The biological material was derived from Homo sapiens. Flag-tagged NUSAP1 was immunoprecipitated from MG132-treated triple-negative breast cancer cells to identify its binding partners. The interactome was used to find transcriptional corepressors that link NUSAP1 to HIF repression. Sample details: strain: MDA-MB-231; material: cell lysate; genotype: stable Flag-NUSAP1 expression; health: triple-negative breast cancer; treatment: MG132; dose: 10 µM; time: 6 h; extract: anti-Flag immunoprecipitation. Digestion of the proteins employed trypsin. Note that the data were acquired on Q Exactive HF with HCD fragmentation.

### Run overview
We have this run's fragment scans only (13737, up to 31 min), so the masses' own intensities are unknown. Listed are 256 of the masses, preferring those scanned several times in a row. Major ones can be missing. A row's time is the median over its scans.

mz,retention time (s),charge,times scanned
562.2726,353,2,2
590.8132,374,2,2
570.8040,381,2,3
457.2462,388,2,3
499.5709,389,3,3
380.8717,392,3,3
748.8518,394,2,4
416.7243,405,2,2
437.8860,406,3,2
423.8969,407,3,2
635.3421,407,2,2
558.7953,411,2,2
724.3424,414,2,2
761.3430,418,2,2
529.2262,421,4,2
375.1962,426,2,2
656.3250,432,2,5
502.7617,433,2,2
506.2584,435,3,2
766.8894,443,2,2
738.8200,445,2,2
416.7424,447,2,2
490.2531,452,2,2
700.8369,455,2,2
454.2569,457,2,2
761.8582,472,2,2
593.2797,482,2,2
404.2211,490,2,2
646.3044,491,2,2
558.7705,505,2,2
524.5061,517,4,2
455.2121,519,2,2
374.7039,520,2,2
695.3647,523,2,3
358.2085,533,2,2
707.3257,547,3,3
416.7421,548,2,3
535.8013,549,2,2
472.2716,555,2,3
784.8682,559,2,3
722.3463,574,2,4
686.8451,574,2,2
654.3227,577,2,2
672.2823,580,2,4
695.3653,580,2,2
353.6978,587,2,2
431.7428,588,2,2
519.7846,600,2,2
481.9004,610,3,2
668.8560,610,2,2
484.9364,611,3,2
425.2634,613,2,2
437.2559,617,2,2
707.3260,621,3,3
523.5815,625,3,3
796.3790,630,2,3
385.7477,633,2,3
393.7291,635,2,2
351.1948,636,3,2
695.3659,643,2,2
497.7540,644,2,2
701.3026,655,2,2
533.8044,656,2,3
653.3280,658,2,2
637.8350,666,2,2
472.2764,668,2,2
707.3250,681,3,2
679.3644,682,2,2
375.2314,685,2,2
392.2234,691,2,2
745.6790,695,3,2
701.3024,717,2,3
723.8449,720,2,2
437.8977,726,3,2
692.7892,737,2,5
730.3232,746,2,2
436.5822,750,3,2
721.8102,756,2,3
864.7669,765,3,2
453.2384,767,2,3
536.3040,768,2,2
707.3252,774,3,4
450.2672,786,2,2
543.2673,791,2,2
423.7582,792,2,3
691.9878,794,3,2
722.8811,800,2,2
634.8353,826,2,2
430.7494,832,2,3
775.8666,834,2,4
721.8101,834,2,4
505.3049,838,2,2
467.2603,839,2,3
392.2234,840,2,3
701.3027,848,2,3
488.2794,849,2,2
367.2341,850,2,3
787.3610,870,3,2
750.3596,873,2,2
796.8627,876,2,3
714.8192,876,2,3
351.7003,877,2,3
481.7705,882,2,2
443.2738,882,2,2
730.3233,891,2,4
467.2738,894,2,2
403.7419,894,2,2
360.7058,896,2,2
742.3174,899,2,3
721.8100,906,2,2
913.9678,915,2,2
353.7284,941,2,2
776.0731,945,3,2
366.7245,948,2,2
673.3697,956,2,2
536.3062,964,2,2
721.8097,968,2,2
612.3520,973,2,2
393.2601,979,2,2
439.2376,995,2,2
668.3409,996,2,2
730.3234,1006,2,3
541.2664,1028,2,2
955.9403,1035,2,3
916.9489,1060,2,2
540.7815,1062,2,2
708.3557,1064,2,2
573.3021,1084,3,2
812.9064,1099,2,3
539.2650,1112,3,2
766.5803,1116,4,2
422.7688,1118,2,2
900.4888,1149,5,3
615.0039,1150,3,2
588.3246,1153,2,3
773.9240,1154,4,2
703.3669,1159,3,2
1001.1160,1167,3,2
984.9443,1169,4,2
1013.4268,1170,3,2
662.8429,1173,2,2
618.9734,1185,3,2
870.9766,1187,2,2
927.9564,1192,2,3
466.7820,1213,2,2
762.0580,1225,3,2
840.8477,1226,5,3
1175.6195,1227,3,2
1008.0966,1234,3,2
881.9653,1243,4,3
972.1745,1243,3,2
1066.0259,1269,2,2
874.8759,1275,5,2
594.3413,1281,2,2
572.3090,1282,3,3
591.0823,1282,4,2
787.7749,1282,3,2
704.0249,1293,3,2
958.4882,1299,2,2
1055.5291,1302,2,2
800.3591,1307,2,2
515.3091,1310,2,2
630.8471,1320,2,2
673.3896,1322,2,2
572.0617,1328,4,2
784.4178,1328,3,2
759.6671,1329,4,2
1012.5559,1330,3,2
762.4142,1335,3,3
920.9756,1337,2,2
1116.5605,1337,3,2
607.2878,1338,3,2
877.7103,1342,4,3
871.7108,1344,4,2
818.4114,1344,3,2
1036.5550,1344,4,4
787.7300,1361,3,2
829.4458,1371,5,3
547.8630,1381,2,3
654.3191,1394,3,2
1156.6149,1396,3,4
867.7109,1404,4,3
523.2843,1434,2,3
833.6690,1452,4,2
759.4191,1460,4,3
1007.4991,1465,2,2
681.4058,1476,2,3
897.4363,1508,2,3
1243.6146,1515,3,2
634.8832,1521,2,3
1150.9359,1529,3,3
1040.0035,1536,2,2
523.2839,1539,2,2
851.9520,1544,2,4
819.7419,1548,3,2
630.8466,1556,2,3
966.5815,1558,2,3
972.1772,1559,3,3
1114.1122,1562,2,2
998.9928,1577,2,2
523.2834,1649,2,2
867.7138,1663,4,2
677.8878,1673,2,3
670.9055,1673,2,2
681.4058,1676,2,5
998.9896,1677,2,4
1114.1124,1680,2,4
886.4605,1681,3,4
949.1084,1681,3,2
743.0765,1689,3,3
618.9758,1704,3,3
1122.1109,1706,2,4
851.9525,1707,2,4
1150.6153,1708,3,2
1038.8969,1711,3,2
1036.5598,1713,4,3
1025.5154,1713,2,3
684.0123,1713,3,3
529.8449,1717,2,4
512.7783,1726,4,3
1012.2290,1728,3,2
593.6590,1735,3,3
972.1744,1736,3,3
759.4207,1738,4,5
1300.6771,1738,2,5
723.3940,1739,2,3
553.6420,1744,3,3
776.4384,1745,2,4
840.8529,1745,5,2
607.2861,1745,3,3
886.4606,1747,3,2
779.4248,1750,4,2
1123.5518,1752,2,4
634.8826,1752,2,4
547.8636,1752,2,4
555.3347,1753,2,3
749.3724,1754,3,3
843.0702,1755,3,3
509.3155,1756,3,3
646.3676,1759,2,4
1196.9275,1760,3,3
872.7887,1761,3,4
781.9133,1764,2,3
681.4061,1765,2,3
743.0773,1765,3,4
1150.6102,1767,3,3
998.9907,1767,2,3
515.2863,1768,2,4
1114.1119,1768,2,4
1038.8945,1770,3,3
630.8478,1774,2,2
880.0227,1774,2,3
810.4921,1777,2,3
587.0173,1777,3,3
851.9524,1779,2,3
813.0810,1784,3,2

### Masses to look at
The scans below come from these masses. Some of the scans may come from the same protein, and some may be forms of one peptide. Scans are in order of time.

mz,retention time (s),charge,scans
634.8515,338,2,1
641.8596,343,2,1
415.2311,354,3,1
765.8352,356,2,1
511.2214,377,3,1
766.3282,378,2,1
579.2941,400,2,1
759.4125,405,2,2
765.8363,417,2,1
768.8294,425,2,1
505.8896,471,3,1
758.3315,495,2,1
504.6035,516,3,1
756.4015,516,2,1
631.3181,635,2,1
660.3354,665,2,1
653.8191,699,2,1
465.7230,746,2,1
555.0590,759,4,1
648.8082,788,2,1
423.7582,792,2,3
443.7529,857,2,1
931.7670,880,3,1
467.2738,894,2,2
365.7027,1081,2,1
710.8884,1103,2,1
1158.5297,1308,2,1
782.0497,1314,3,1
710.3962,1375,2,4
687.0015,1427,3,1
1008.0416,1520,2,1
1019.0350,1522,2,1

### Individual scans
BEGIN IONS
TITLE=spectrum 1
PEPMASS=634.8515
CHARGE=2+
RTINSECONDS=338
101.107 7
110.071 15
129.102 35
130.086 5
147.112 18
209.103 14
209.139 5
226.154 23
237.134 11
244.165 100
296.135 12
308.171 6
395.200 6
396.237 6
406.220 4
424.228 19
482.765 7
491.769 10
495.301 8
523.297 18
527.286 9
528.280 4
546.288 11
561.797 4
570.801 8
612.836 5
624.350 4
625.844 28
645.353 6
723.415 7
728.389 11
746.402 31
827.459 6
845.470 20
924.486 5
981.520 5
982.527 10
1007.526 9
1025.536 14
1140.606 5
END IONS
Top candidate: KSAHVTVSGGTPK [firm]
From: Nucleolar and spindle-associated protein 1 (NUSAP1, Q9BXS6)
Explained peaks:
101.107: a(1)+
110.071: imm(H)
129.102: y(1)-H2O+
130.086: y(1)-NH3+
147.112: y(1)+
209.103: int(AH)
209.139: int(HV-CO)
226.154: y(2)-H2O+
237.134: int(HV)
244.165: y(2)+
296.135: int(SAH)
308.171: int(AHV)
395.200: int(SAHV)
396.237: a(4)+
406.220: b(4)-H2O+
424.228: b(4)+
482.765: y(10)-H2O++
491.769: y(10)++
495.301: a(5)+
523.297: b(5)+
527.286: y(11)++
528.280: y(6)-H2O+
546.288: y(6)+
561.797: b(12)++
570.801: y(12)++
624.350: b(6)+
625.844: prec-H2O++
645.353: y(7)+
723.415: b(7)+
728.389: y(8)-H2O+
746.402: y(8)+
827.459: y(9)-H2O+
845.470: y(9)+
924.486: b(10)+
982.527: y(10)+
1007.526: b(11)-H2O+
1025.536: b(11)+
1140.606: y(12)+

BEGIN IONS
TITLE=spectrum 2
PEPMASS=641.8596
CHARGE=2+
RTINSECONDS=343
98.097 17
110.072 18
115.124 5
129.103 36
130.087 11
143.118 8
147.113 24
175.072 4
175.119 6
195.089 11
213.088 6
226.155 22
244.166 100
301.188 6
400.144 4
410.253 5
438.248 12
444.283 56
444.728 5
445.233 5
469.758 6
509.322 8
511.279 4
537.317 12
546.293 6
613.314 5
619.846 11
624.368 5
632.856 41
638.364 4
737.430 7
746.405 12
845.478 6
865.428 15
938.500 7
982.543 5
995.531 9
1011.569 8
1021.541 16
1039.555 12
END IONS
Against scan 1, this peptide measures about 14.02 Da heavier. Recurring here: scan 1's y(1)+, y(2)+, y(6)+, y(8)+, y(9)+ and y(10)+. Moved by the same mass: scan 1's b(4)+ to 438.248, b(5)+ to 537.317, b(6)+ to 638.364, b(7)+ to 737.430, b(10)+ to 938.500.
Top candidate: K(+14.02)SAHVTVSGGTPK [good]
From: Nucleolar and spindle-associated protein 1 (NUSAP1, Q9BXS6)
Explained peaks:
110.072: imm(H)
115.124: a(1)+
129.103: y(1)-H2O+
130.087: y(1)-NH3+
147.113: y(1)+
226.155: y(2)-H2O+
244.166: y(2)+
301.188: b(3)+
410.253: a(4)+
438.248: b(4)+
469.758: b(10)++
509.322: a(5)+
511.279: b(11)-H2O++
537.317: b(5)+
546.293: y(6)+
632.856: prec-H2O++
638.364: b(6)+
737.430: b(7)+
746.405: y(8)+
845.478: y(9)+
938.500: b(10)+
982.543: y(10)+
1021.541: b(11)-H2O+
1039.555: b(11)+

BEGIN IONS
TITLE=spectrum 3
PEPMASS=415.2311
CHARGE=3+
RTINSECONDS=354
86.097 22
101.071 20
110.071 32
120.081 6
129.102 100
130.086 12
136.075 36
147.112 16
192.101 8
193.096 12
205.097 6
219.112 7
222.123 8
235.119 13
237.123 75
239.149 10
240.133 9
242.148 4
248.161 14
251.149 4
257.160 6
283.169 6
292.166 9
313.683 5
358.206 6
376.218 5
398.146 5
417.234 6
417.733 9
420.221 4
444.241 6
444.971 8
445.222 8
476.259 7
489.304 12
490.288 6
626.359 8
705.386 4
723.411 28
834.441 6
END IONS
Top candidate: TYKQPHLQTK [firm]
From: Nucleolar and spindle-associated protein 1 (NUSAP1, Q9BXS6)
Explained peaks:
86.097: imm(L/I)
101.071: imm(Q)
110.071: imm(H)
129.102: y(1)-H2O+
130.086: y(1)-NH3+
136.075: imm(Y)
147.112: y(1)+
235.119: int(PH)
237.123: a(2)+
242.148: int(LQ)
248.161: y(2)+
251.149: int(HL)
257.160: int(KQ)
292.166: int(YK)
313.683: y(5)++
358.206: y(3)-H2O+
376.218: y(3)+
417.234: y(7)-H2O++
417.733: y(7)-NH3++
420.221: int(YKQ)
476.259: int(QPHL)
489.304: y(4)+
490.288: y(8)++
626.359: y(5)+
723.411: y(6)+
834.441: y(7)-NH3+

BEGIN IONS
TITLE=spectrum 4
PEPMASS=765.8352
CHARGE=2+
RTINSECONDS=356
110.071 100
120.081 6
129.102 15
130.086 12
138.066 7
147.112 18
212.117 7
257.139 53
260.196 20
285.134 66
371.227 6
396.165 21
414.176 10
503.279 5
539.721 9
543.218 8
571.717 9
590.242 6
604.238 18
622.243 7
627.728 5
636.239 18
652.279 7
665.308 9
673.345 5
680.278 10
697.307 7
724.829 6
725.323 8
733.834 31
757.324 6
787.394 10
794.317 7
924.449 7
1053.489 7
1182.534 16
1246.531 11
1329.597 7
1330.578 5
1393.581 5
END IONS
Top candidate: HFEEHNSM(+15.99)NELK [firm]
From: Nucleolar and spindle-associated protein 1 (NUSAP1, Q9BXS6)
Explained peaks:
110.071: imm(H)
120.081: imm(F)
129.102: y(1)-H2O+
130.086: y(1)-NH3+
147.112: y(1)+
257.139: a(2)+
260.196: y(2)+
285.134: b(2)+
371.227: y(3)-H2O+
396.165: b(3)-H2O+
414.176: b(3)+
503.279: y(4)+
543.218: b(4)+
571.717: b(9)++
627.728: b(10)-NH3++
636.239: b(10)++
652.279: a(5)+
665.308: y(11)-CH4SO++
673.345: y(6)-CH4SO+
680.278: b(5)+
697.307: y(11)++
733.834: prec-CH4SO++
757.324: prec-NH3++
787.394: y(7)-CH4SO+
794.317: b(6)+
924.449: y(8)-CH4SO+
1053.489: y(9)-CH4SO+
1182.534: y(10)-CH4SO+
1246.531: y(10)+
1329.597: y(11)-CH4SO+

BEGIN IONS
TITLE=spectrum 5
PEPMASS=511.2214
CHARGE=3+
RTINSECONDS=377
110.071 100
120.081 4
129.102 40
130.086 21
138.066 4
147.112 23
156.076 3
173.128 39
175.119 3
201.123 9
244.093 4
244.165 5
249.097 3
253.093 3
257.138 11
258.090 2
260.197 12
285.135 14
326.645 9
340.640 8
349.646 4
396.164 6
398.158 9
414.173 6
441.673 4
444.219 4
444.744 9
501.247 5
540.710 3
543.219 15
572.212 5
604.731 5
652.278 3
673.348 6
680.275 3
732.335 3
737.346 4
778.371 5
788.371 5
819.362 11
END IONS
Relative to scan 4, this peptide measures about 0.99 Da heavier. Shared peaks include that scan's b(2)+, b(3)+, b(4)+, b(5)+, y(1)+ and y(2)+. Shifted by that mass, divided by the ion's charge: that scan's b(9)++ to 572.212.
Top candidate: HFEEHN(+0.98)SM(+15.99)NELK [firm]
From: Nucleolar and spindle-associated protein 1 (NUSAP1, Q9BXS6)
Explained peaks:
110.071: imm(H)
120.081: imm(F)
129.102: y(1)-H2O+
130.086: y(1)-NH3+
147.112: y(1)+
244.093: int(NE)
253.093: int(HN(+0.98))
257.138: a(2)+
260.197: y(2)+
285.135: b(2)+
340.640: b(5)++
396.164: b(3)-H2O+
398.158: b(6)++
414.173: b(3)+
441.673: b(7)++
543.219: b(4)+
572.212: b(9)++
673.348: y(6)-CH4SO+
680.275: b(5)+
737.346: y(6)+

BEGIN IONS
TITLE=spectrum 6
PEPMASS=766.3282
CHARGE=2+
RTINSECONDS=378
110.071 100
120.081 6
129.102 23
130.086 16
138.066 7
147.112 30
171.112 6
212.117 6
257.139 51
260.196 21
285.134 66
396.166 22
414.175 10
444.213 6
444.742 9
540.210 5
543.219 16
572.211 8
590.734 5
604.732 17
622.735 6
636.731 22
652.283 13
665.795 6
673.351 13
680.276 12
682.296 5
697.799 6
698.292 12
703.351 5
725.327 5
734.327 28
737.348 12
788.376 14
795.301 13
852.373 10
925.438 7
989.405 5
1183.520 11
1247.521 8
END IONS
Same neutral mass as scan 5, in a different charge state and at about the same time. Shared peaks include that scan's b(2)+, b(3)+, b(4)+, b(5)+, b(9)++, y(1)+, y(2)+ and y(6)+.
Top candidate: HFEEHN(+0.98)SM(+15.99)NELK [firm]
From: Nucleolar and spindle-associated protein 1 (NUSAP1, Q9BXS6)
Explained peaks:
110.071: imm(H)
120.081: imm(F)
129.102: y(1)-H2O+
130.086: y(1)-NH3+
147.112: y(1)+
257.139: a(2)+
260.196: y(2)+
285.134: b(2)+
396.166: b(3)-H2O+
414.175: b(3)+
543.219: b(4)+
572.211: b(9)++
636.731: b(10)++
652.283: a(5)+
665.795: y(11)-CH4SO++
673.351: y(6)-CH4SO+
680.276: b(5)+
697.799: y(11)++
734.327: prec-CH4SO++
737.348: y(6)+
788.376: y(7)-CH4SO+
795.301: b(6)+
852.373: y(7)+
925.438: y(8)-CH4SO+
1183.520: y(10)-CH4SO+
1247.521: y(10)+

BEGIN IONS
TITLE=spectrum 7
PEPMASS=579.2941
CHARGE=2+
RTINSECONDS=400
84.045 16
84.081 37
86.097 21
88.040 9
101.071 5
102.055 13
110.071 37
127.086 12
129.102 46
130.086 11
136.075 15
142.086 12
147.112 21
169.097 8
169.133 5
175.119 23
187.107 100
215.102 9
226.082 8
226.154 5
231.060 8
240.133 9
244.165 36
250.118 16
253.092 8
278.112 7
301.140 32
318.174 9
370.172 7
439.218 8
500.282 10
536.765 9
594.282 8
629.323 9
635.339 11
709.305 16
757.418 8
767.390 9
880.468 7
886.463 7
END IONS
Top candidate: NYLNQHVNR [tentative]
From: Nucleolar and spindle-associated protein 1 (NUSAP1, Q9BXS6), if the peptide is right
Explained peaks:
84.045: imm(Q-NH3)
86.097: imm(L/I)
101.071: imm(Q)
110.071: imm(H)
136.075: imm(Y)
175.119: y(1)+
250.118: a(2)+
278.112: b(2)+
767.390: y(6)+
880.468: y(7)+

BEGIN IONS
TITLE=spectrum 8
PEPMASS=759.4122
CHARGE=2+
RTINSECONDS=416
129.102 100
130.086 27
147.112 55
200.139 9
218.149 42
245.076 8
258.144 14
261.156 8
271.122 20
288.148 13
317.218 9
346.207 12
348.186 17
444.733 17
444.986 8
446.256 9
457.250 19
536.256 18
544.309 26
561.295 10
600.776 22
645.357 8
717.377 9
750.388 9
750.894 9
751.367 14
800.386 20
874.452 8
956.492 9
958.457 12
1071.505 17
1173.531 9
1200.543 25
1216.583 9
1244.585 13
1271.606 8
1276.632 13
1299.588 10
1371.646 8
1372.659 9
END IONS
Top candidate: KLTTEATQTPVSNK [firm]
From: Nucleolar and spindle-associated protein 1 (NUSAP1, Q9BXS6)
Explained peaks:
129.102: y(1)-H2O+
130.086: y(1)-NH3+
147.112: y(1)+
261.156: y(2)+
348.186: y(3)+
544.309: y(5)+
645.357: y(6)+
750.894: prec-NH3++
874.452: y(8)+
956.492: b(9)-H2O+
1276.632: y(12)+

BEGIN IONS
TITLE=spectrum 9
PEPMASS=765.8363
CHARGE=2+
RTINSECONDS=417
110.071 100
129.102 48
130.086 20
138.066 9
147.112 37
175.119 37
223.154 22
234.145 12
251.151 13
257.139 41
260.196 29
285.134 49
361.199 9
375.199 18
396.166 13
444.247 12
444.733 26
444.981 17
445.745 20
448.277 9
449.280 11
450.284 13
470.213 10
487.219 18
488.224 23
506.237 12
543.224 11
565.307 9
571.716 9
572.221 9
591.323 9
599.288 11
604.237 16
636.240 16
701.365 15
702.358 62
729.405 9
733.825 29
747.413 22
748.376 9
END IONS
Same precursor as scan 4. The peaks in common include that scan's b(2)+, b(9)++, b(10)++, y(1)+ and y(2)+.
Top candidate: HFEEHNSM(+15.99)NELK [good]
From: Nucleolar and spindle-associated protein 1 (NUSAP1, Q9BXS6)
Explained peaks:
110.071: imm(H)
129.102: y(1)-H2O+
130.086: y(1)-NH3+
147.112: y(1)+
257.139: a(2)+
260.196: y(2)+
285.134: b(2)+
396.166: b(3)-H2O+
571.716: b(9)++
572.221: b(9)++ iso1
636.240: b(10)++

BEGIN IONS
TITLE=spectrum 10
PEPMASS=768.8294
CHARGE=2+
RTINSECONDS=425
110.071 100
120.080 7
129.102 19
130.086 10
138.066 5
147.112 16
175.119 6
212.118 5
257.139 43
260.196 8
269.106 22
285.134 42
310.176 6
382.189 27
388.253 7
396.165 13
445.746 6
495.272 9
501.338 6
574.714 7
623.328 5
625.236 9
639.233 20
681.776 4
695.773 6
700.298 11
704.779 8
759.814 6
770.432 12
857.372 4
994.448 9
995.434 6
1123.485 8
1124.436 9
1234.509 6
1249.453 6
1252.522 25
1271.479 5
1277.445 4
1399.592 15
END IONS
Compared with scan 9, this peptide measures about 5.99 Da heavier. Recurring here: scan 9's b(2)+, y(1)+ and y(2)+. Moved by the same mass, divided by the ion's charge: scan 9's b(10)++ to 639.233.
Top candidate: HFEEHNSMNELK plus a sodium ion in place of a proton (+21.982 Da), site not determined [good]
From: Nucleolar and spindle-associated protein 1 (NUSAP1, Q9BXS6)
Explained peaks:
110.071: imm(H)
120.080: imm(F)
129.102: y(1)-H2O+
130.086: y(1)-NH3+
147.112: y(1)+
257.139: a(2)+
260.196: y(2)+
285.134: b(2)+
396.165: b(3)-H2O+
639.233: b(10)++
695.773: b(11)++
700.298: y(11)++
759.814: prec-H2O++
857.372: y(7)+
1123.485: y(9)+
1234.509: y(10)-H2O+
1252.522: y(10)+
1277.445: b(10)+
1399.592: y(11)+

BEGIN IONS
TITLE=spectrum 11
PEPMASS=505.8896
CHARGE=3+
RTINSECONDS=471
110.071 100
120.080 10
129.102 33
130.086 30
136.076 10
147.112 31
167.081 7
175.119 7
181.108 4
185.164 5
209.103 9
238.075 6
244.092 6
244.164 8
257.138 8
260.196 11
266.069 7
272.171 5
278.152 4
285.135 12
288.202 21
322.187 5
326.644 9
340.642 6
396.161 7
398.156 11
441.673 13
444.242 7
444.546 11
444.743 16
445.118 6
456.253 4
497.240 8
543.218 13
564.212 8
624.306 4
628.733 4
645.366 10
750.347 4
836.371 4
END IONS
Relative to scan 6, this peptide measures about 15.99 Da lighter. The peaks in common include scan 6's b(2)+, b(4)+, y(1)+ and y(2)+. Moved by the same mass, divided by the ion's charge: that scan's b(9)++ to 564.212, b(10)++ to 628.733.
Top candidate: HFEEHN(+0.98)SMNELK [good]
From: Nucleolar and spindle-associated protein 1 (NUSAP1, Q9BXS6)
Explained peaks:
110.071: imm(H)
120.080: imm(F)
129.102: y(1)-H2O+
130.086: y(1)-NH3+
147.112: y(1)+
244.092: int(NE)
257.138: a(2)+
260.196: y(2)+
285.135: b(2)+
340.642: b(5)++
396.161: b(3)-H2O+
398.156: b(6)++
441.673: b(7)++
543.218: b(4)+
564.212: b(9)++
628.733: b(10)++

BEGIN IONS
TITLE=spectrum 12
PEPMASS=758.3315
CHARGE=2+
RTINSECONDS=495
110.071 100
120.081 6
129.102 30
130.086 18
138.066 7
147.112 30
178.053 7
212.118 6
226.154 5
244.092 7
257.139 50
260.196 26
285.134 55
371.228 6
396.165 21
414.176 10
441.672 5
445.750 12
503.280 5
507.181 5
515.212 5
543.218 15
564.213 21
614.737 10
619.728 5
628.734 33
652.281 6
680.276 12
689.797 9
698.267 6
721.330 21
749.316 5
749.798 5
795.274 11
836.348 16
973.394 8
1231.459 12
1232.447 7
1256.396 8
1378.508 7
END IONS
Same neutral mass as scan 11, in a different charge state and at about the same time. The peaks in common include that scan's b(2)+, b(4)+, b(7)++, b(9)++, b(10)++, y(1)+ and y(2)+.
Top candidate: HFEEHN(+0.98)SMNELK [good]
From: Nucleolar and spindle-associated protein 1 (NUSAP1, Q9BXS6)
Explained peaks:
110.071: imm(H)
120.081: imm(F)
129.102: y(1)-H2O+
130.086: y(1)-NH3+
147.112: y(1)+
244.092: int(NE)
257.139: a(2)+
260.196: y(2)+
285.134: b(2)+
371.228: y(3)-H2O+
396.165: b(3)-H2O+
414.176: b(3)+
441.672: b(7)++
503.280: y(4)+
543.218: b(4)+
564.213: b(9)++
619.728: b(10)-H2O++
628.734: b(10)++
652.281: a(5)+
680.276: b(5)+
689.797: y(11)++
749.316: prec-H2O++

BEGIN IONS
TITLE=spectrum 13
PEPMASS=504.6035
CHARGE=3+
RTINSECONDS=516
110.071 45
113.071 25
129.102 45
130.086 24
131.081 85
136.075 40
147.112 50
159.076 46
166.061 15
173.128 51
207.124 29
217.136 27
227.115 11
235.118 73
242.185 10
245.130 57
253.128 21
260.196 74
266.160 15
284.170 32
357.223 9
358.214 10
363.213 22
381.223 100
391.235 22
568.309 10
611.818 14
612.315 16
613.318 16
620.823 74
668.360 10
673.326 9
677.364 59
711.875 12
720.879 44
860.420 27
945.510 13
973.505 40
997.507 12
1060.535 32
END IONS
Top candidate: ASLSRPLNYEPHK [firm]
From: Nucleolar and spindle-associated protein 1 (NUSAP1, Q9BXS6)
Explained peaks:
110.071: imm(H)
129.102: y(1)-H2O+
130.086: y(1)-NH3+
131.081: a(2)+
136.075: imm(Y)
147.112: y(1)+
159.076: b(2)+
207.124: int(PH-CO)
235.118: int(PH)
266.160: y(2)-H2O+
284.170: y(2)+
357.223: int(LSR)
363.213: b(7)++
381.223: y(3)+
611.818: y(10)-H2O++
612.315: y(10)-NH3++
620.823: y(10)++
668.360: y(11)-H2O++
673.326: y(5)+
677.364: y(11)++
711.875: y(12)-H2O++
720.879: y(12)++
997.507: y(8)+

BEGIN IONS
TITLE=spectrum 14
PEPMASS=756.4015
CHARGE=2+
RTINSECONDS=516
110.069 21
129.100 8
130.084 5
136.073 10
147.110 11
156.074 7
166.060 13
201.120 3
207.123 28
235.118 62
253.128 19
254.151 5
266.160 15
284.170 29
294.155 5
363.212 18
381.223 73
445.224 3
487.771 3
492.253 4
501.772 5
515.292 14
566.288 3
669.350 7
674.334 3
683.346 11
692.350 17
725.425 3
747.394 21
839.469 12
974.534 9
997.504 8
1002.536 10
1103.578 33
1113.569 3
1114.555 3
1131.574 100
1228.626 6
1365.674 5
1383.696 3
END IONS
Same neutral mass as scan 13, in a different charge state and at about the same time. Recurring here: scan 13's y(1)+, y(2)+, y(3)+ and y(8)+.
Top candidate: ASLSRPLNYEPHK [firm]
From: Nucleolar and spindle-associated protein 1 (NUSAP1, Q9BXS6)
Explained peaks:
110.069: imm(H)
130.084: y(1)-NH3+
136.073: imm(Y)
147.110: y(1)+
201.120: int(SL)
207.123: int(PH-CO)
235.118: int(PH)
254.151: b(3)-H2O+
266.160: y(2)-H2O+
284.170: y(2)+
363.212: y(3)-H2O+
381.223: y(3)+
492.253: y(4)-H2O+
501.772: b(9)++
515.292: b(5)+
566.288: b(10)++
674.334: b(12)-H2O++
683.346: b(12)++
725.425: b(7)+
747.394: prec-H2O++
839.469: b(8)+
974.534: a(9)+
997.504: y(8)+
1002.536: b(9)+
1103.578: a(10)+
1113.569: b(10)-H2O+
1114.555: b(10)-NH3+
1131.574: b(10)+
1228.626: b(11)+
1365.674: b(12)+

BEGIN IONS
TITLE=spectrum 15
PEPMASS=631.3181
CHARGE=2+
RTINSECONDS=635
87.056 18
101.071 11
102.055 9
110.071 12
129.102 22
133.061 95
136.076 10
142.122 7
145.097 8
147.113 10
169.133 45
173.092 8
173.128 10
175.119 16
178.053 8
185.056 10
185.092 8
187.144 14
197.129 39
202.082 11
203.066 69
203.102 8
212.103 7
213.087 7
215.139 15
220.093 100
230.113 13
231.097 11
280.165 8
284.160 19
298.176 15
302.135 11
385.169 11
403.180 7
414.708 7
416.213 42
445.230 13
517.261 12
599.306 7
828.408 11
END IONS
Top candidate: LTTEATQTPVSN [firm]
From: Nucleolar and spindle-associated protein 1 (NUSAP1, Q9BXS6)
Explained peaks:
87.056: imm(N)
101.071: imm(Q)
102.055: imm(E)
133.061: y(1)+
145.097: int(AT-CO)
173.092: int(AT)
185.092: int(TT-H2O)
187.144: a(2)+
197.129: b(2)-H2O+
202.082: y(2)-H2O+
203.066: y(2)-NH3+
203.102: int(TT)
212.103: int(TQ-H2O)
213.087: int(TE-H2O)
215.139: b(2)+
220.093: y(2)+
230.113: int(TQ)
231.097: int(TE)
284.160: int(PVS)
298.176: b(3)-H2O+
302.135: y(3)-NH3+
403.180: int(TTEA)
416.213: y(4)+
445.230: b(4)+
517.261: y(5)+
599.306: b(6)-H2O+
828.408: b(8)-H2O+

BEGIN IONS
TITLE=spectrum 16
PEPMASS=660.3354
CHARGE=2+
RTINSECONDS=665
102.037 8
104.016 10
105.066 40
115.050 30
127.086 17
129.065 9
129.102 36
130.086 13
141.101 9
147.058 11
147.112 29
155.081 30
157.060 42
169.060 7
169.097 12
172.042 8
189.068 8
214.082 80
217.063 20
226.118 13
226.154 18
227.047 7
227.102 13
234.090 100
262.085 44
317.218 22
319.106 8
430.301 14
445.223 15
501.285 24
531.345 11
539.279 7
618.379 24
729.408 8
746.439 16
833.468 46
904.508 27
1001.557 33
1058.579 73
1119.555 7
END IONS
Top candidate: SC(+71.04)GPASQSTLGLK [fair]
From: Nucleolar and spindle-associated protein 1 (NUSAP1, Q9BXS6), if the peptide is right
Explained peaks:
127.086: int(GP-CO)
129.102: y(1)-H2O+
130.086: y(1)-NH3+
141.101: int(PA-CO)
147.112: y(1)+
155.081: int(GP)
169.097: int(PA)
226.118: int(GPA)
234.090: a(2)+
262.085: b(2)+
317.218: y(3)+
319.106: b(3)+
430.301: y(4)+
501.285: y(10)++
531.345: y(5)+
618.379: y(6)+
729.408: y(7)-NH3+
746.439: y(7)+
833.468: y(8)+
904.508: y(9)+
1001.557: y(10)+
1058.579: y(11)+

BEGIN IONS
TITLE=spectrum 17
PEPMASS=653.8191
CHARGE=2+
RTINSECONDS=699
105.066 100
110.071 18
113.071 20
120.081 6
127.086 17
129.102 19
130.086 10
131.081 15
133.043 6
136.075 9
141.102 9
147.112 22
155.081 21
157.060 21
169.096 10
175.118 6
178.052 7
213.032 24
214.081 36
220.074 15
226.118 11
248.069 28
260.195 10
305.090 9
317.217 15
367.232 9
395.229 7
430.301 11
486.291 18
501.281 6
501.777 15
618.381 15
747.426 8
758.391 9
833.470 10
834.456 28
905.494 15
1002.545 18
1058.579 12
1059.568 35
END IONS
Top candidate: SC(+57.02)GPASQ(+0.98)STLGLK [firm]
From: Nucleolar and spindle-associated protein 1 (NUSAP1, Q9BXS6)
Explained peaks:
129.102: y(1)-H2O+
130.086: y(1)-NH3+
133.043: imm(C(cam))
147.112: y(1)+
220.074: a(2)+
226.118: int(GPA)
248.069: b(2)+
260.195: y(2)+
305.090: b(3)+
317.217: y(3)+
430.301: y(4)+
501.777: y(10)++
618.381: y(6)+
747.426: y(7)+
834.456: y(8)+
905.494: y(9)+
1002.545: y(10)+
1059.568: y(11)+

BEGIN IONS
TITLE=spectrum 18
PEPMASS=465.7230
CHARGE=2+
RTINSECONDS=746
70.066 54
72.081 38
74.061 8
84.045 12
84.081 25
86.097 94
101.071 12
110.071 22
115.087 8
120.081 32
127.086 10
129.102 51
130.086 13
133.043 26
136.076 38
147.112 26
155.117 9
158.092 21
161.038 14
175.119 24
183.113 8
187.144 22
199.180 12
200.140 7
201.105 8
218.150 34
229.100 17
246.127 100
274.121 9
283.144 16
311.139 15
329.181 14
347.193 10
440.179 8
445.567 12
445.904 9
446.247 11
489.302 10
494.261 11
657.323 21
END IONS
Top candidate: C(+57.02)IYFEAK [firm]
From: Ribosome biogenesis protein BRX1 homolog (BRIX1, Q8TDN6)
Explained peaks:
84.045: imm(E-H2O)
84.081: imm(K-NH3)
86.097: imm(L/I)
120.081: imm(F)
129.102: y(1)-H2O+
130.086: y(1)-NH3+
133.043: a(1)+
136.076: imm(Y)
147.112: y(1)+
200.140: y(2)-H2O+
218.150: y(2)+
246.127: a(2)+
274.121: b(2)+
283.144: int(YF-CO)
311.139: int(YF)
329.181: y(3)-H2O+
347.193: y(3)+
440.179: int(YFE)
494.261: y(4)+
657.323: y(5)+

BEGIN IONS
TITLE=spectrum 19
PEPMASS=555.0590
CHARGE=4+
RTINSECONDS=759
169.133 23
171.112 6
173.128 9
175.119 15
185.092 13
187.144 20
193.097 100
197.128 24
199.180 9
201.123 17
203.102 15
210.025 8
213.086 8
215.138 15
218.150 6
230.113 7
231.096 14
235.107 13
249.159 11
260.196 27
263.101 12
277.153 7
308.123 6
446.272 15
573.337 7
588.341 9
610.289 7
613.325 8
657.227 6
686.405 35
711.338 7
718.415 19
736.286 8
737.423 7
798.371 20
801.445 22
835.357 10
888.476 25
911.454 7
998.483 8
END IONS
Top candidate: LTTEATQTPVSNKKPVFDLK [good]
From: Nucleolar and spindle-associated protein 1 (NUSAP1, Q9BXS6)
Explained peaks:
187.144: a(2)+
197.128: b(2)-H2O+
215.138: b(2)+
260.196: y(2)+
588.341: y(10)++
686.405: y(12)++
718.415: y(6)+

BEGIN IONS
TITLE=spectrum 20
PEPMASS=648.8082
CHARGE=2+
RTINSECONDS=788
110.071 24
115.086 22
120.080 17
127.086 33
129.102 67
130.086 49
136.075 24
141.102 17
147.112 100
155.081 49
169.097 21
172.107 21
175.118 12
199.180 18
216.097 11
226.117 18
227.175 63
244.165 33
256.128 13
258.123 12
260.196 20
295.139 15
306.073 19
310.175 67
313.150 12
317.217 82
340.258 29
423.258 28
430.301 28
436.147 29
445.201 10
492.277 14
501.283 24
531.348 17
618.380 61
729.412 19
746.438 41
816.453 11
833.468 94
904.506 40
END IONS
Relative to scan 17, this peptide measures about 10.02 Da lighter. Recurring here: scan 17's y(1)+, y(2)+, y(3)+, y(4)+ and y(6)+.
Top candidate: SC(+47.98)GPASQSTLGLK [good]
From: Nucleolar and spindle-associated protein 1 (NUSAP1, Q9BXS6)
Explained peaks:
127.086: int(GP-CO)
129.102: y(1)-H2O+
130.086: y(1)-NH3+
141.102: int(PA-CO)
147.112: y(1)+
155.081: int(GP)
169.097: int(PA)
216.097: int(SQ)
226.117: int(GPA)
256.128: int(PAS)
260.196: y(2)+
306.073: int(C(+47.98)GP)
313.150: int(GPAS)
317.217: y(3)+
430.301: y(4)+
492.277: y(10)-H2O++
501.283: y(10)++
531.348: y(5)+
618.380: y(6)+
729.412: y(7)-NH3+
746.438: y(7)+
833.468: y(8)+
904.506: y(9)+

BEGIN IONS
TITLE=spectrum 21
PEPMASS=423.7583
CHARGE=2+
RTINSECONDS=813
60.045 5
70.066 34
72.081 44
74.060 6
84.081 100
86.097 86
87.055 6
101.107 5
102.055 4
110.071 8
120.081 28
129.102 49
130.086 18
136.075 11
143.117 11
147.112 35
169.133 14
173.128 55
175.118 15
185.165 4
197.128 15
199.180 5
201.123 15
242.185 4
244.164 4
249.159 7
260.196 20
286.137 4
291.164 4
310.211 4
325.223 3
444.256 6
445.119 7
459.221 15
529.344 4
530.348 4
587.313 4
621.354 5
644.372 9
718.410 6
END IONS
Top candidate: KPVFDLK [firm]
From: Nucleolar and spindle-associated protein 1 (NUSAP1, Q9BXS6)
Explained peaks:
70.066: imm(P)
72.081: imm(V)
84.081: imm(K-NH3)
86.097: imm(L/I)
101.107: a(1)+
120.081: imm(F)
129.102: y(1)-H2O+
130.086: y(1)-NH3+
147.112: y(1)+
169.133: int(PV-CO)
197.128: int(PV)
242.185: y(2)-H2O+
260.196: y(2)+
325.223: b(3)+
459.221: int(PVFD)
587.313: b(5)+
621.354: y(5)+
718.410: y(6)+

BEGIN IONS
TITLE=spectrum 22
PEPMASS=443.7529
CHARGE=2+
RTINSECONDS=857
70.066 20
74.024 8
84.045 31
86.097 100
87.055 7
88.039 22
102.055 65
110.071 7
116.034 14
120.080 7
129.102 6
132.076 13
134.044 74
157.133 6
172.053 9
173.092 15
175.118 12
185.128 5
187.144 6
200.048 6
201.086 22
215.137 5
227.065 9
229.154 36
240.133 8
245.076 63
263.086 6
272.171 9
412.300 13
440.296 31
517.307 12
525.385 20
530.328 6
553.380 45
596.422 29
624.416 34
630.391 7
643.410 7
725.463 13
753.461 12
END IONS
Top candidate: RGLILAED [firm]
From: Nucleolar and spindle-associated protein 1 (NUSAP1, Q9BXS6)
Explained peaks:
84.045: imm(E-H2O)
86.097: imm(L/I)
88.039: imm(D)
102.055: imm(E)
116.034: y(1)-H2O+
134.044: y(1)+
157.133: int(LA-CO)
173.092: int(AE-CO)
185.128: int(LA)
201.086: int(AE)
245.076: y(2)-H2O+
263.086: y(2)+
412.300: a(4)+
440.296: b(4)+
525.385: a(5)+
553.380: b(5)+
596.422: a(6)+
624.416: b(6)+
725.463: a(7)+
753.461: b(7)+

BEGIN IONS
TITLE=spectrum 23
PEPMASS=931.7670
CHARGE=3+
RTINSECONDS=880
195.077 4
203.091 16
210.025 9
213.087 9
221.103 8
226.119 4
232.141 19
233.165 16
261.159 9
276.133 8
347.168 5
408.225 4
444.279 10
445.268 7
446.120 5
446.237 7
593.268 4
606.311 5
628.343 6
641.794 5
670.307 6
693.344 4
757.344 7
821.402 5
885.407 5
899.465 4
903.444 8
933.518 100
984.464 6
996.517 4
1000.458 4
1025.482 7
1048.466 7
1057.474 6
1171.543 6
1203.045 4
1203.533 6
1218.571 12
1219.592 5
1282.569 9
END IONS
Top candidate: IFQGSFGGPTLYENPHYQSPNM(+15.99)HR [good]
From: Ribosome biogenesis protein BRX1 homolog (BRIX1, Q8TDN6)
Explained peaks:
233.165: a(2)+
261.159: b(2)+
446.237: b(4)+
593.268: y(9)++
606.311: y(5)-CH4SO+
641.794: y(10)++
670.307: y(5)+
693.344: y(6)-CH4SO+
757.344: y(6)+
821.402: y(7)-CH4SO+
885.407: y(7)+
984.464: y(8)-CH4SO+
1000.458: y(16)++
1025.482: y(18)-CH4SO++
1048.466: y(8)+
1057.474: y(18)++
1203.045: y(21)++
1218.571: y(10)-CH4SO+
1282.569: y(10)+

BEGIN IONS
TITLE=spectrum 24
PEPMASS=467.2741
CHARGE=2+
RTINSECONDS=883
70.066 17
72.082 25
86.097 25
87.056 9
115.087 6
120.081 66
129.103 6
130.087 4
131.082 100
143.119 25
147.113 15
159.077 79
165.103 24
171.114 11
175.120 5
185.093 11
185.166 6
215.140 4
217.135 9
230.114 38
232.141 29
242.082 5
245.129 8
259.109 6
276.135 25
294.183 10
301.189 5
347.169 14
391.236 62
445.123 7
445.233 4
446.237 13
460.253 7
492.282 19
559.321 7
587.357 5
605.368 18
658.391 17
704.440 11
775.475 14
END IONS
Top candidate: SAAVITPFK [firm]
From: Nucleolar and spindle-associated protein 1 (NUSAP1, Q9BXS6)
Explained peaks:
70.066: imm(P)
72.082: imm(V)
86.097: imm(L/I)
120.081: imm(F)
129.103: y(1)-H2O+
130.087: y(1)-NH3+
131.082: a(2)+
143.119: int(AV-CO)
147.113: y(1)+
159.077: b(2)+
171.114: int(AV)
215.140: int(IT)
217.135: int(PF-CO)
230.114: b(3)+
245.129: int(PF)
294.183: y(2)+
391.236: y(3)+
492.282: y(4)+
587.357: y(5)-H2O+
605.368: y(5)+
704.440: y(6)+
775.475: y(7)+

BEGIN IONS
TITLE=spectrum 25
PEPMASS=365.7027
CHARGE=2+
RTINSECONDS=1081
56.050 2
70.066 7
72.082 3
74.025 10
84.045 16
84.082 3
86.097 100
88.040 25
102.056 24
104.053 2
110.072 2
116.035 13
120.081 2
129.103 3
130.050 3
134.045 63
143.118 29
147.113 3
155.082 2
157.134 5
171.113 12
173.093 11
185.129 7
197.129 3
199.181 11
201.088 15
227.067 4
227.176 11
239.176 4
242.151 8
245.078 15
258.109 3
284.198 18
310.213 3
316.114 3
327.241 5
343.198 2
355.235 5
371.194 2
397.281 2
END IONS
Compared with scan 22, this peptide measures about 156.10 Da lighter. Recurring here: that scan's y(1)+. Moved by the same mass: that scan's b(4)+ to 284.198 (b(3)+ here), b(5)+ to 397.281 (b(4)+ here).
Top candidate: GLILAED [good]
From: Nucleolar and spindle-associated protein 1 (NUSAP1, Q9BXS6)
Explained peaks:
84.045: imm(E-H2O)
86.097: imm(L/I)
88.040: imm(D)
102.056: imm(E)
116.035: y(1)-H2O+
134.045: y(1)+
143.118: a(2)+
157.134: int(LA-CO)
171.113: b(2)+
173.093: int(AE-CO)
185.129: int(LA)
199.181: int(LI-CO)
201.088: int(AE)
227.176: int(LI)
245.078: y(2)-H2O+
284.198: b(3)+
316.114: y(3)-H2O+
397.281: b(4)+

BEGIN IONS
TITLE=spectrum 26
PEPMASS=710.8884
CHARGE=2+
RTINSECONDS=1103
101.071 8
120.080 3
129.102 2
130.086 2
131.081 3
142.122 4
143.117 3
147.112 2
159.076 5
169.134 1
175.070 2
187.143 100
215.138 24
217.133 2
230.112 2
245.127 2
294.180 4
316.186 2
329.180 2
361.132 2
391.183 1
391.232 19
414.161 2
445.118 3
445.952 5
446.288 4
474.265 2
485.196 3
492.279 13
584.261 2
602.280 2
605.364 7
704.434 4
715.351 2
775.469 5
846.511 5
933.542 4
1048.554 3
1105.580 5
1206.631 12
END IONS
Compared with scan 24, the neutral mass is about 487.23 Da heavier. The peaks in common include that scan's y(1)+, y(2)+, y(3)+, y(4)+, y(5)+, y(6)+ and y(7)+.
Top candidate: TITGN(+0.98)SAAVITPFK [firm]
From: Nucleolar and spindle-associated protein 1 (NUSAP1, Q9BXS6)
Explained peaks:
120.080: imm(F)
129.102: y(1)-H2O+
130.086: y(1)-NH3+
131.081: int(TG-CO)
147.112: y(1)+
159.076: int(TG)
187.143: a(2)+
215.138: b(2)+
217.133: int(PF-CO)
230.112: int(SAA)
245.127: int(PF)
294.180: y(2)+
316.186: b(3)+
329.180: int(SAAV)
361.132: int(TGN(+0.98)S)
391.232: y(3)+
474.265: y(4)-H2O+
492.279: y(4)+
605.364: y(5)+
704.434: y(6)+
775.469: y(7)+
846.511: y(8)+
933.542: y(9)+
1048.554: y(10)+
1105.580: y(11)+
1206.631: y(12)+

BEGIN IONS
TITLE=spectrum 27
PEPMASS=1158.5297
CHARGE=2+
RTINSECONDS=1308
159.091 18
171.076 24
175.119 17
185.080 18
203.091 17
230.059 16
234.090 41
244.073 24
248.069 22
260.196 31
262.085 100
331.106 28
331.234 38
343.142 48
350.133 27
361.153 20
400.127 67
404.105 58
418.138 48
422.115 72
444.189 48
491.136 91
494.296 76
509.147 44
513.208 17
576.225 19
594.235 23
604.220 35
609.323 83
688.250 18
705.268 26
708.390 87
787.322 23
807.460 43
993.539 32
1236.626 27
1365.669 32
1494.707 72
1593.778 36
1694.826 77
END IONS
Top candidate: C(+57.02)TC(+57.02)SITVEENEWVVDYALK [firm]
From: 28S rRNA (cytosine(4447)-C(5))-methyltransferase (NOP2, P46087)
Explained peaks:
159.091: imm(W)
230.059: int(C(+57.02)S-H2O)
234.090: a(2)+
244.073: b(2)-H2O+
248.069: int(C(+57.02)S)
260.196: y(2)+
262.085: b(2)+
331.234: y(3)+
343.142: int(C(+57.02)SI-H2O)
350.133: int(DYA)
361.153: int(C(+57.02)SI)
404.105: b(3)-H2O+
422.115: b(3)+
491.136: b(4)-H2O+
494.296: y(4)+
509.147: b(4)+
604.220: b(5)-H2O+
609.323: y(5)+
705.268: b(6)-H2O+
708.390: y(6)+
807.460: y(7)+
993.539: y(8)+
1236.626: y(10)+
1365.669: y(11)+
1494.707: y(12)+
1593.778: y(13)+
1694.826: y(14)+

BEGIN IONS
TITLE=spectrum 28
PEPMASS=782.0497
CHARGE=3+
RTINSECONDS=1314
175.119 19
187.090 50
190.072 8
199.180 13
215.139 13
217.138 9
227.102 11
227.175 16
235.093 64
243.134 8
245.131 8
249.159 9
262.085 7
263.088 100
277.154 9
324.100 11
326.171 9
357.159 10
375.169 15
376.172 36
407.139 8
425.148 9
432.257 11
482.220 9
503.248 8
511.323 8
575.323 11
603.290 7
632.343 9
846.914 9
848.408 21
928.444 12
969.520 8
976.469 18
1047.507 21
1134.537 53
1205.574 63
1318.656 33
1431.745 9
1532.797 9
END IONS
Top candidate: MMILYC(+57.02)TLLASAQSEAEKER [firm]
From: U5 small nuclear ribonucleoprotein 200 kDa helicase (SNRNP200, O75643)
Explained peaks:
175.119: y(1)+
199.180: int(IL-CO)
215.139: int(TL)
217.138: int(MI-CO)
227.175: int(IL)
235.093: a(2)+
245.131: int(MI)
249.159: int(LY-CO)
262.085: int(C(+57.02)T)
263.088: b(2)+
277.154: int(LY)
324.100: int(YC(+57.02))
357.159: int(C(+57.02)TL-H2O)
375.169: int(C(+57.02)TL)
376.172: b(3)+
407.139: int(YC(+57.02)T-H2O)
425.148: int(YC(+57.02)T)
432.257: y(3)+
603.290: y(11)++
846.914: y(15)++
848.408: y(7)+
928.444: y(16)++
976.469: y(8)+
1047.507: y(9)+
1134.537: y(10)+
1205.574: y(11)+
1318.656: y(12)+
1431.745: y(13)+
1532.797: y(14)+

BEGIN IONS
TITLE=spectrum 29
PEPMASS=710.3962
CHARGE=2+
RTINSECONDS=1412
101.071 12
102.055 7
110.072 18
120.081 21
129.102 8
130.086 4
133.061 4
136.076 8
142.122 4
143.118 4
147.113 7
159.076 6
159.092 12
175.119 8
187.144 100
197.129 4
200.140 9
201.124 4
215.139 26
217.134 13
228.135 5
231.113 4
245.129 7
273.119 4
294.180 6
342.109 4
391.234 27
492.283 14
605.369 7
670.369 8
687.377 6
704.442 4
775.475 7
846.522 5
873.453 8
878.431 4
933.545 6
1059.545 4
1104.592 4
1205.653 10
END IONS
Relative to scan 26, this peptide measures about 0.98 Da lighter. The peaks in common include that scan's y(2)+, y(3)+, y(4)+, y(5)+, y(6)+, y(7)+, y(8)+ and y(9)+. Shifted by that mass: scan 26's y(11)+ to 1104.592, y(12)+ to 1205.653.
Top candidate: TITGNSAAVITPFK [firm]
From: Nucleolar and spindle-associated protein 1 (NUSAP1, Q9BXS6)
Explained peaks:
120.081: imm(F)
129.102: y(1)-H2O+
130.086: y(1)-NH3+
147.113: y(1)+
159.076: int(TG)
187.144: a(2)+
197.129: b(2)-H2O+
215.139: b(2)+
217.134: int(PF-CO)
245.129: int(PF)
273.119: int(TGN)
294.180: y(2)+
391.234: y(3)+
492.283: y(4)+
605.369: y(5)+
704.442: y(6)+
775.475: y(7)+
846.522: y(8)+
933.545: y(9)+
1104.592: y(11)+
1205.653: y(12)+

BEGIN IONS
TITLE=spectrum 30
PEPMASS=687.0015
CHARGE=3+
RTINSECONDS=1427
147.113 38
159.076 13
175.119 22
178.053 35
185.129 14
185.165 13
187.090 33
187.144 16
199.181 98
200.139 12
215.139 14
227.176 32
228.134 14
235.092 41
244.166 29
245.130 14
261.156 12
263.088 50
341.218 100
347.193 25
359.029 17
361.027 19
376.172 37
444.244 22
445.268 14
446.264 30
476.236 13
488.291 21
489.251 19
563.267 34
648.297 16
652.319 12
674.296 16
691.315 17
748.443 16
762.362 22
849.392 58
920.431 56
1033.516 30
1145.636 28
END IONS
Compared with scan 28, this peptide measures about 285.14 Da lighter. The peaks in common include that scan's b(2)+ and b(3)+. Shifted by that mass: that scan's y(3)+ to 147.113 (y(1)+ here), y(7)+ to 563.267 (y(5)+ here), y(9)+ to 762.362 (y(7)+ here), y(10)+ to 849.392 (y(8)+ here), y(11)+ to 920.431 (y(9)+ here).
Top candidate: MMILYC(+57.02)TLLASAQSEAEK [firm]
From: U5 small nuclear ribonucleoprotein 200 kDa helicase (SNRNP200, O75643)
Explained peaks:
147.113: y(1)+
159.076: int(AS)
185.129: int(LA)
187.144: int(TL-CO)
199.181: int(IL-CO)
215.139: int(TL)
227.176: int(IL)
235.092: a(2)+
245.130: int(MI)
263.088: b(2)+
347.193: y(3)+
376.172: b(3)+
476.236: y(4)+
489.251: b(4)+
563.267: y(5)+
652.319: b(5)+
674.296: y(6)-NH3+
762.362: y(7)+
849.392: y(8)+
920.431: y(9)+
1033.516: y(10)+

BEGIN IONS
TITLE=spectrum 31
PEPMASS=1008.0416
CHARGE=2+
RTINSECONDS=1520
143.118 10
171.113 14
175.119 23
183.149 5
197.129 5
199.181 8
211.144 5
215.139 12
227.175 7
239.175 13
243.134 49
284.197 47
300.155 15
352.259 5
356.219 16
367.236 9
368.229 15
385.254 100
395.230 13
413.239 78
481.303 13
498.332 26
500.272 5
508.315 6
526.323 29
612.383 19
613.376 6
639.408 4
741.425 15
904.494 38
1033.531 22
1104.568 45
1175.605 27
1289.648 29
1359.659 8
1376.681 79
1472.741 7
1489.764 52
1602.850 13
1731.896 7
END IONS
Top candidate: GLIEIISNAAEYENIPIR [firm]
From: U5 small nuclear ribonucleoprotein 200 kDa helicase (SNRNP200, O75643)
Explained peaks:
143.118: a(2)+
171.113: b(2)+
175.119: y(1)+
183.149: int(IP-CO)
199.181: int(LI-CO)
211.144: int(IP)
215.139: int(IE-CO)
227.175: int(LI)
243.134: int(IE)
284.197: b(3)+
356.219: int(LIE)
368.229: y(3)-NH3+
385.254: y(3)+
395.230: b(4)-H2O+
413.239: b(4)+
498.332: a(5)+
508.315: b(5)-H2O+
526.323: b(5)+
612.383: y(5)+
639.408: b(6)+
741.425: y(6)+
904.494: y(7)+
1033.531: y(8)+
1104.568: y(9)+
1175.605: y(10)+
1289.648: y(11)+
1359.659: y(12)-NH3+
1376.681: y(12)+
1472.741: y(13)-NH3+
1489.764: y(13)+
1602.850: y(14)+
1731.896: y(15)+

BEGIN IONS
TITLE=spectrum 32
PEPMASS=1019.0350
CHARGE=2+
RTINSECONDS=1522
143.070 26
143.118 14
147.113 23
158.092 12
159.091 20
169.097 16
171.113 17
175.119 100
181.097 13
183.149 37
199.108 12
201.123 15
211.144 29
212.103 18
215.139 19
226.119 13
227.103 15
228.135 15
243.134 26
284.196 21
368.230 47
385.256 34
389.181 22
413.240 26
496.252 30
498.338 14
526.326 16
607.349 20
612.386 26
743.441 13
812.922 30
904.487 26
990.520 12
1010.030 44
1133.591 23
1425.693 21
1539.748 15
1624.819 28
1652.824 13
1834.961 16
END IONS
Compared with scan 31, this peptide measures about 21.99 Da heavier. Shared peaks include scan 31's b(2)+, b(3)+, b(4)+, b(5)+, y(1)+, y(3)+, y(5)+ and y(7)+. Moved by the same mass: scan 31's y(14)+ to 1624.819.
Top candidate: GLIEIISNAAEYENIPIR with a sodium ion in place of a proton (+21.982 Da) (unlocalised) [good]
From: U5 small nuclear ribonucleoprotein 200 kDa helicase (SNRNP200, O75643)
Explained peaks:
143.118: a(2)+
158.092: y(1)-NH3+
171.113: b(2)+
175.119: y(1)+
183.149: int(IP-CO)
201.123: int(IS)
211.144: int(IP)
215.139: int(IE-CO)
228.135: int(NI)
243.134: int(IE)
284.196: b(3)+
368.230: y(3)-NH3+
385.256: y(3)+
413.240: b(4)+
498.338: y(4)+
526.326: b(5)+
612.386: y(5)+
812.922: y(14)++
904.487: y(7)+
990.520: y(17)++
1010.030: prec-H2O++
1133.591: b(11)+
1425.693: b(13)+
1539.748: b(14)+
1624.819: y(14)+
1652.824: b(15)+

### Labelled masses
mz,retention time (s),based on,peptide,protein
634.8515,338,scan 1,KSAHVTVSGGTPK,NUSAP1
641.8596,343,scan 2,K(+14.02)SAHVTVSGGTPK,NUSAP1
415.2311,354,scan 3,TYKQPHLQTK,NUSAP1
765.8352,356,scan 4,HFEEHNSM(+15.99)NELK,NUSAP1
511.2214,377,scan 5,HFEEHN(+0.98)SM(+15.99)NELK,NUSAP1
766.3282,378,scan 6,HFEEHN(+0.98)SM(+15.99)NELK,NUSAP1
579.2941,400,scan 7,NYLNQHVNR (only a guess),"NUSAP1, if the peptide is right"
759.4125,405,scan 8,KLTTEATQTPVSNK,NUSAP1
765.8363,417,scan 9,HFEEHNSM(+15.99)NELK,NUSAP1
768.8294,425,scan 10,HFEEHNSMNELK with a sodium ion in place of a proton (+21.982 Da); the site is not settled,NUSAP1
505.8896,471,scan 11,HFEEHN(+0.98)SMNELK,NUSAP1
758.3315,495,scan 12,HFEEHN(+0.98)SMNELK,NUSAP1
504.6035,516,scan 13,ASLSRPLNYEPHK,NUSAP1
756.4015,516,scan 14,ASLSRPLNYEPHK,NUSAP1
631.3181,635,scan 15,LTTEATQTPVSN,NUSAP1
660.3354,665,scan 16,SC(+71.04)GPASQSTLGLK (uncertain),"NUSAP1, if the peptide is right"
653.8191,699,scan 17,SC(+57.02)GPASQ(+0.98)STLGLK,NUSAP1
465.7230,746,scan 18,C(+57.02)IYFEAK,BRIX1
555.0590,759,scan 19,LTTEATQTPVSNKKPVFDLK,NUSAP1
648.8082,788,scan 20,SC(+47.98)GPASQSTLGLK,NUSAP1
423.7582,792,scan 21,KPVFDLK,NUSAP1
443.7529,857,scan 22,RGLILAED,NUSAP1
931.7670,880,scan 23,IFQGSFGGPTLYENPHYQSPNM(+15.99)HR,BRIX1
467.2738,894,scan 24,SAAVITPFK,NUSAP1
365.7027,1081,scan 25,GLILAED,NUSAP1
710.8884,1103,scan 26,TITGN(+0.98)SAAVITPFK,NUSAP1
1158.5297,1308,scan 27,C(+57.02)TC(+57.02)SITVEENEWVVDYALK,NOP2
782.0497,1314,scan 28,MMILYC(+57.02)TLLASAQSEAEKER,SNRNP200
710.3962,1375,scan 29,TITGNSAAVITPFK,NUSAP1
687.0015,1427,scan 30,MMILYC(+57.02)TLLASAQSEAEK,SNRNP200
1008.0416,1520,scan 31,GLIEIISNAAEYENIPIR,SNRNP200
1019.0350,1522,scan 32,GLIEIISNAAEYENIPIR + a sodium ion in place of a proton (+21.982 Da) (site open),SNRNP200

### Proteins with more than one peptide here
- Scans 1, 2, 3, 4, 5, 6, 8, 9, 10, 11, 12, 13, 14, 15, 17, 19, 20, 21, 22, 24, 25, 26 and 29: 13 peptides of Nucleolar and spindle-associated protein 1 (NUSAP1, Q9BXS6). These scans cover residues 209-220, 255-267, 304-316, 328-374, 402-411 and 434-441 of its 441 residues. Scans 7 and 16 may belong here too.
- Scans 18 and 23: 2 peptides of Ribosome biogenesis protein BRX1 homolog (BRIX1, Q8TDN6). These scans cover residues 115-121 and 243-266 of its 353 residues.
- Scans 28, 30, 31 and 32: 3 peptides of U5 small nuclear ribonucleoprotein 200 kDa helicase (SNRNP200, O75643). These scans cover residues 326-345 and 1844-1861 of its 2136 residues.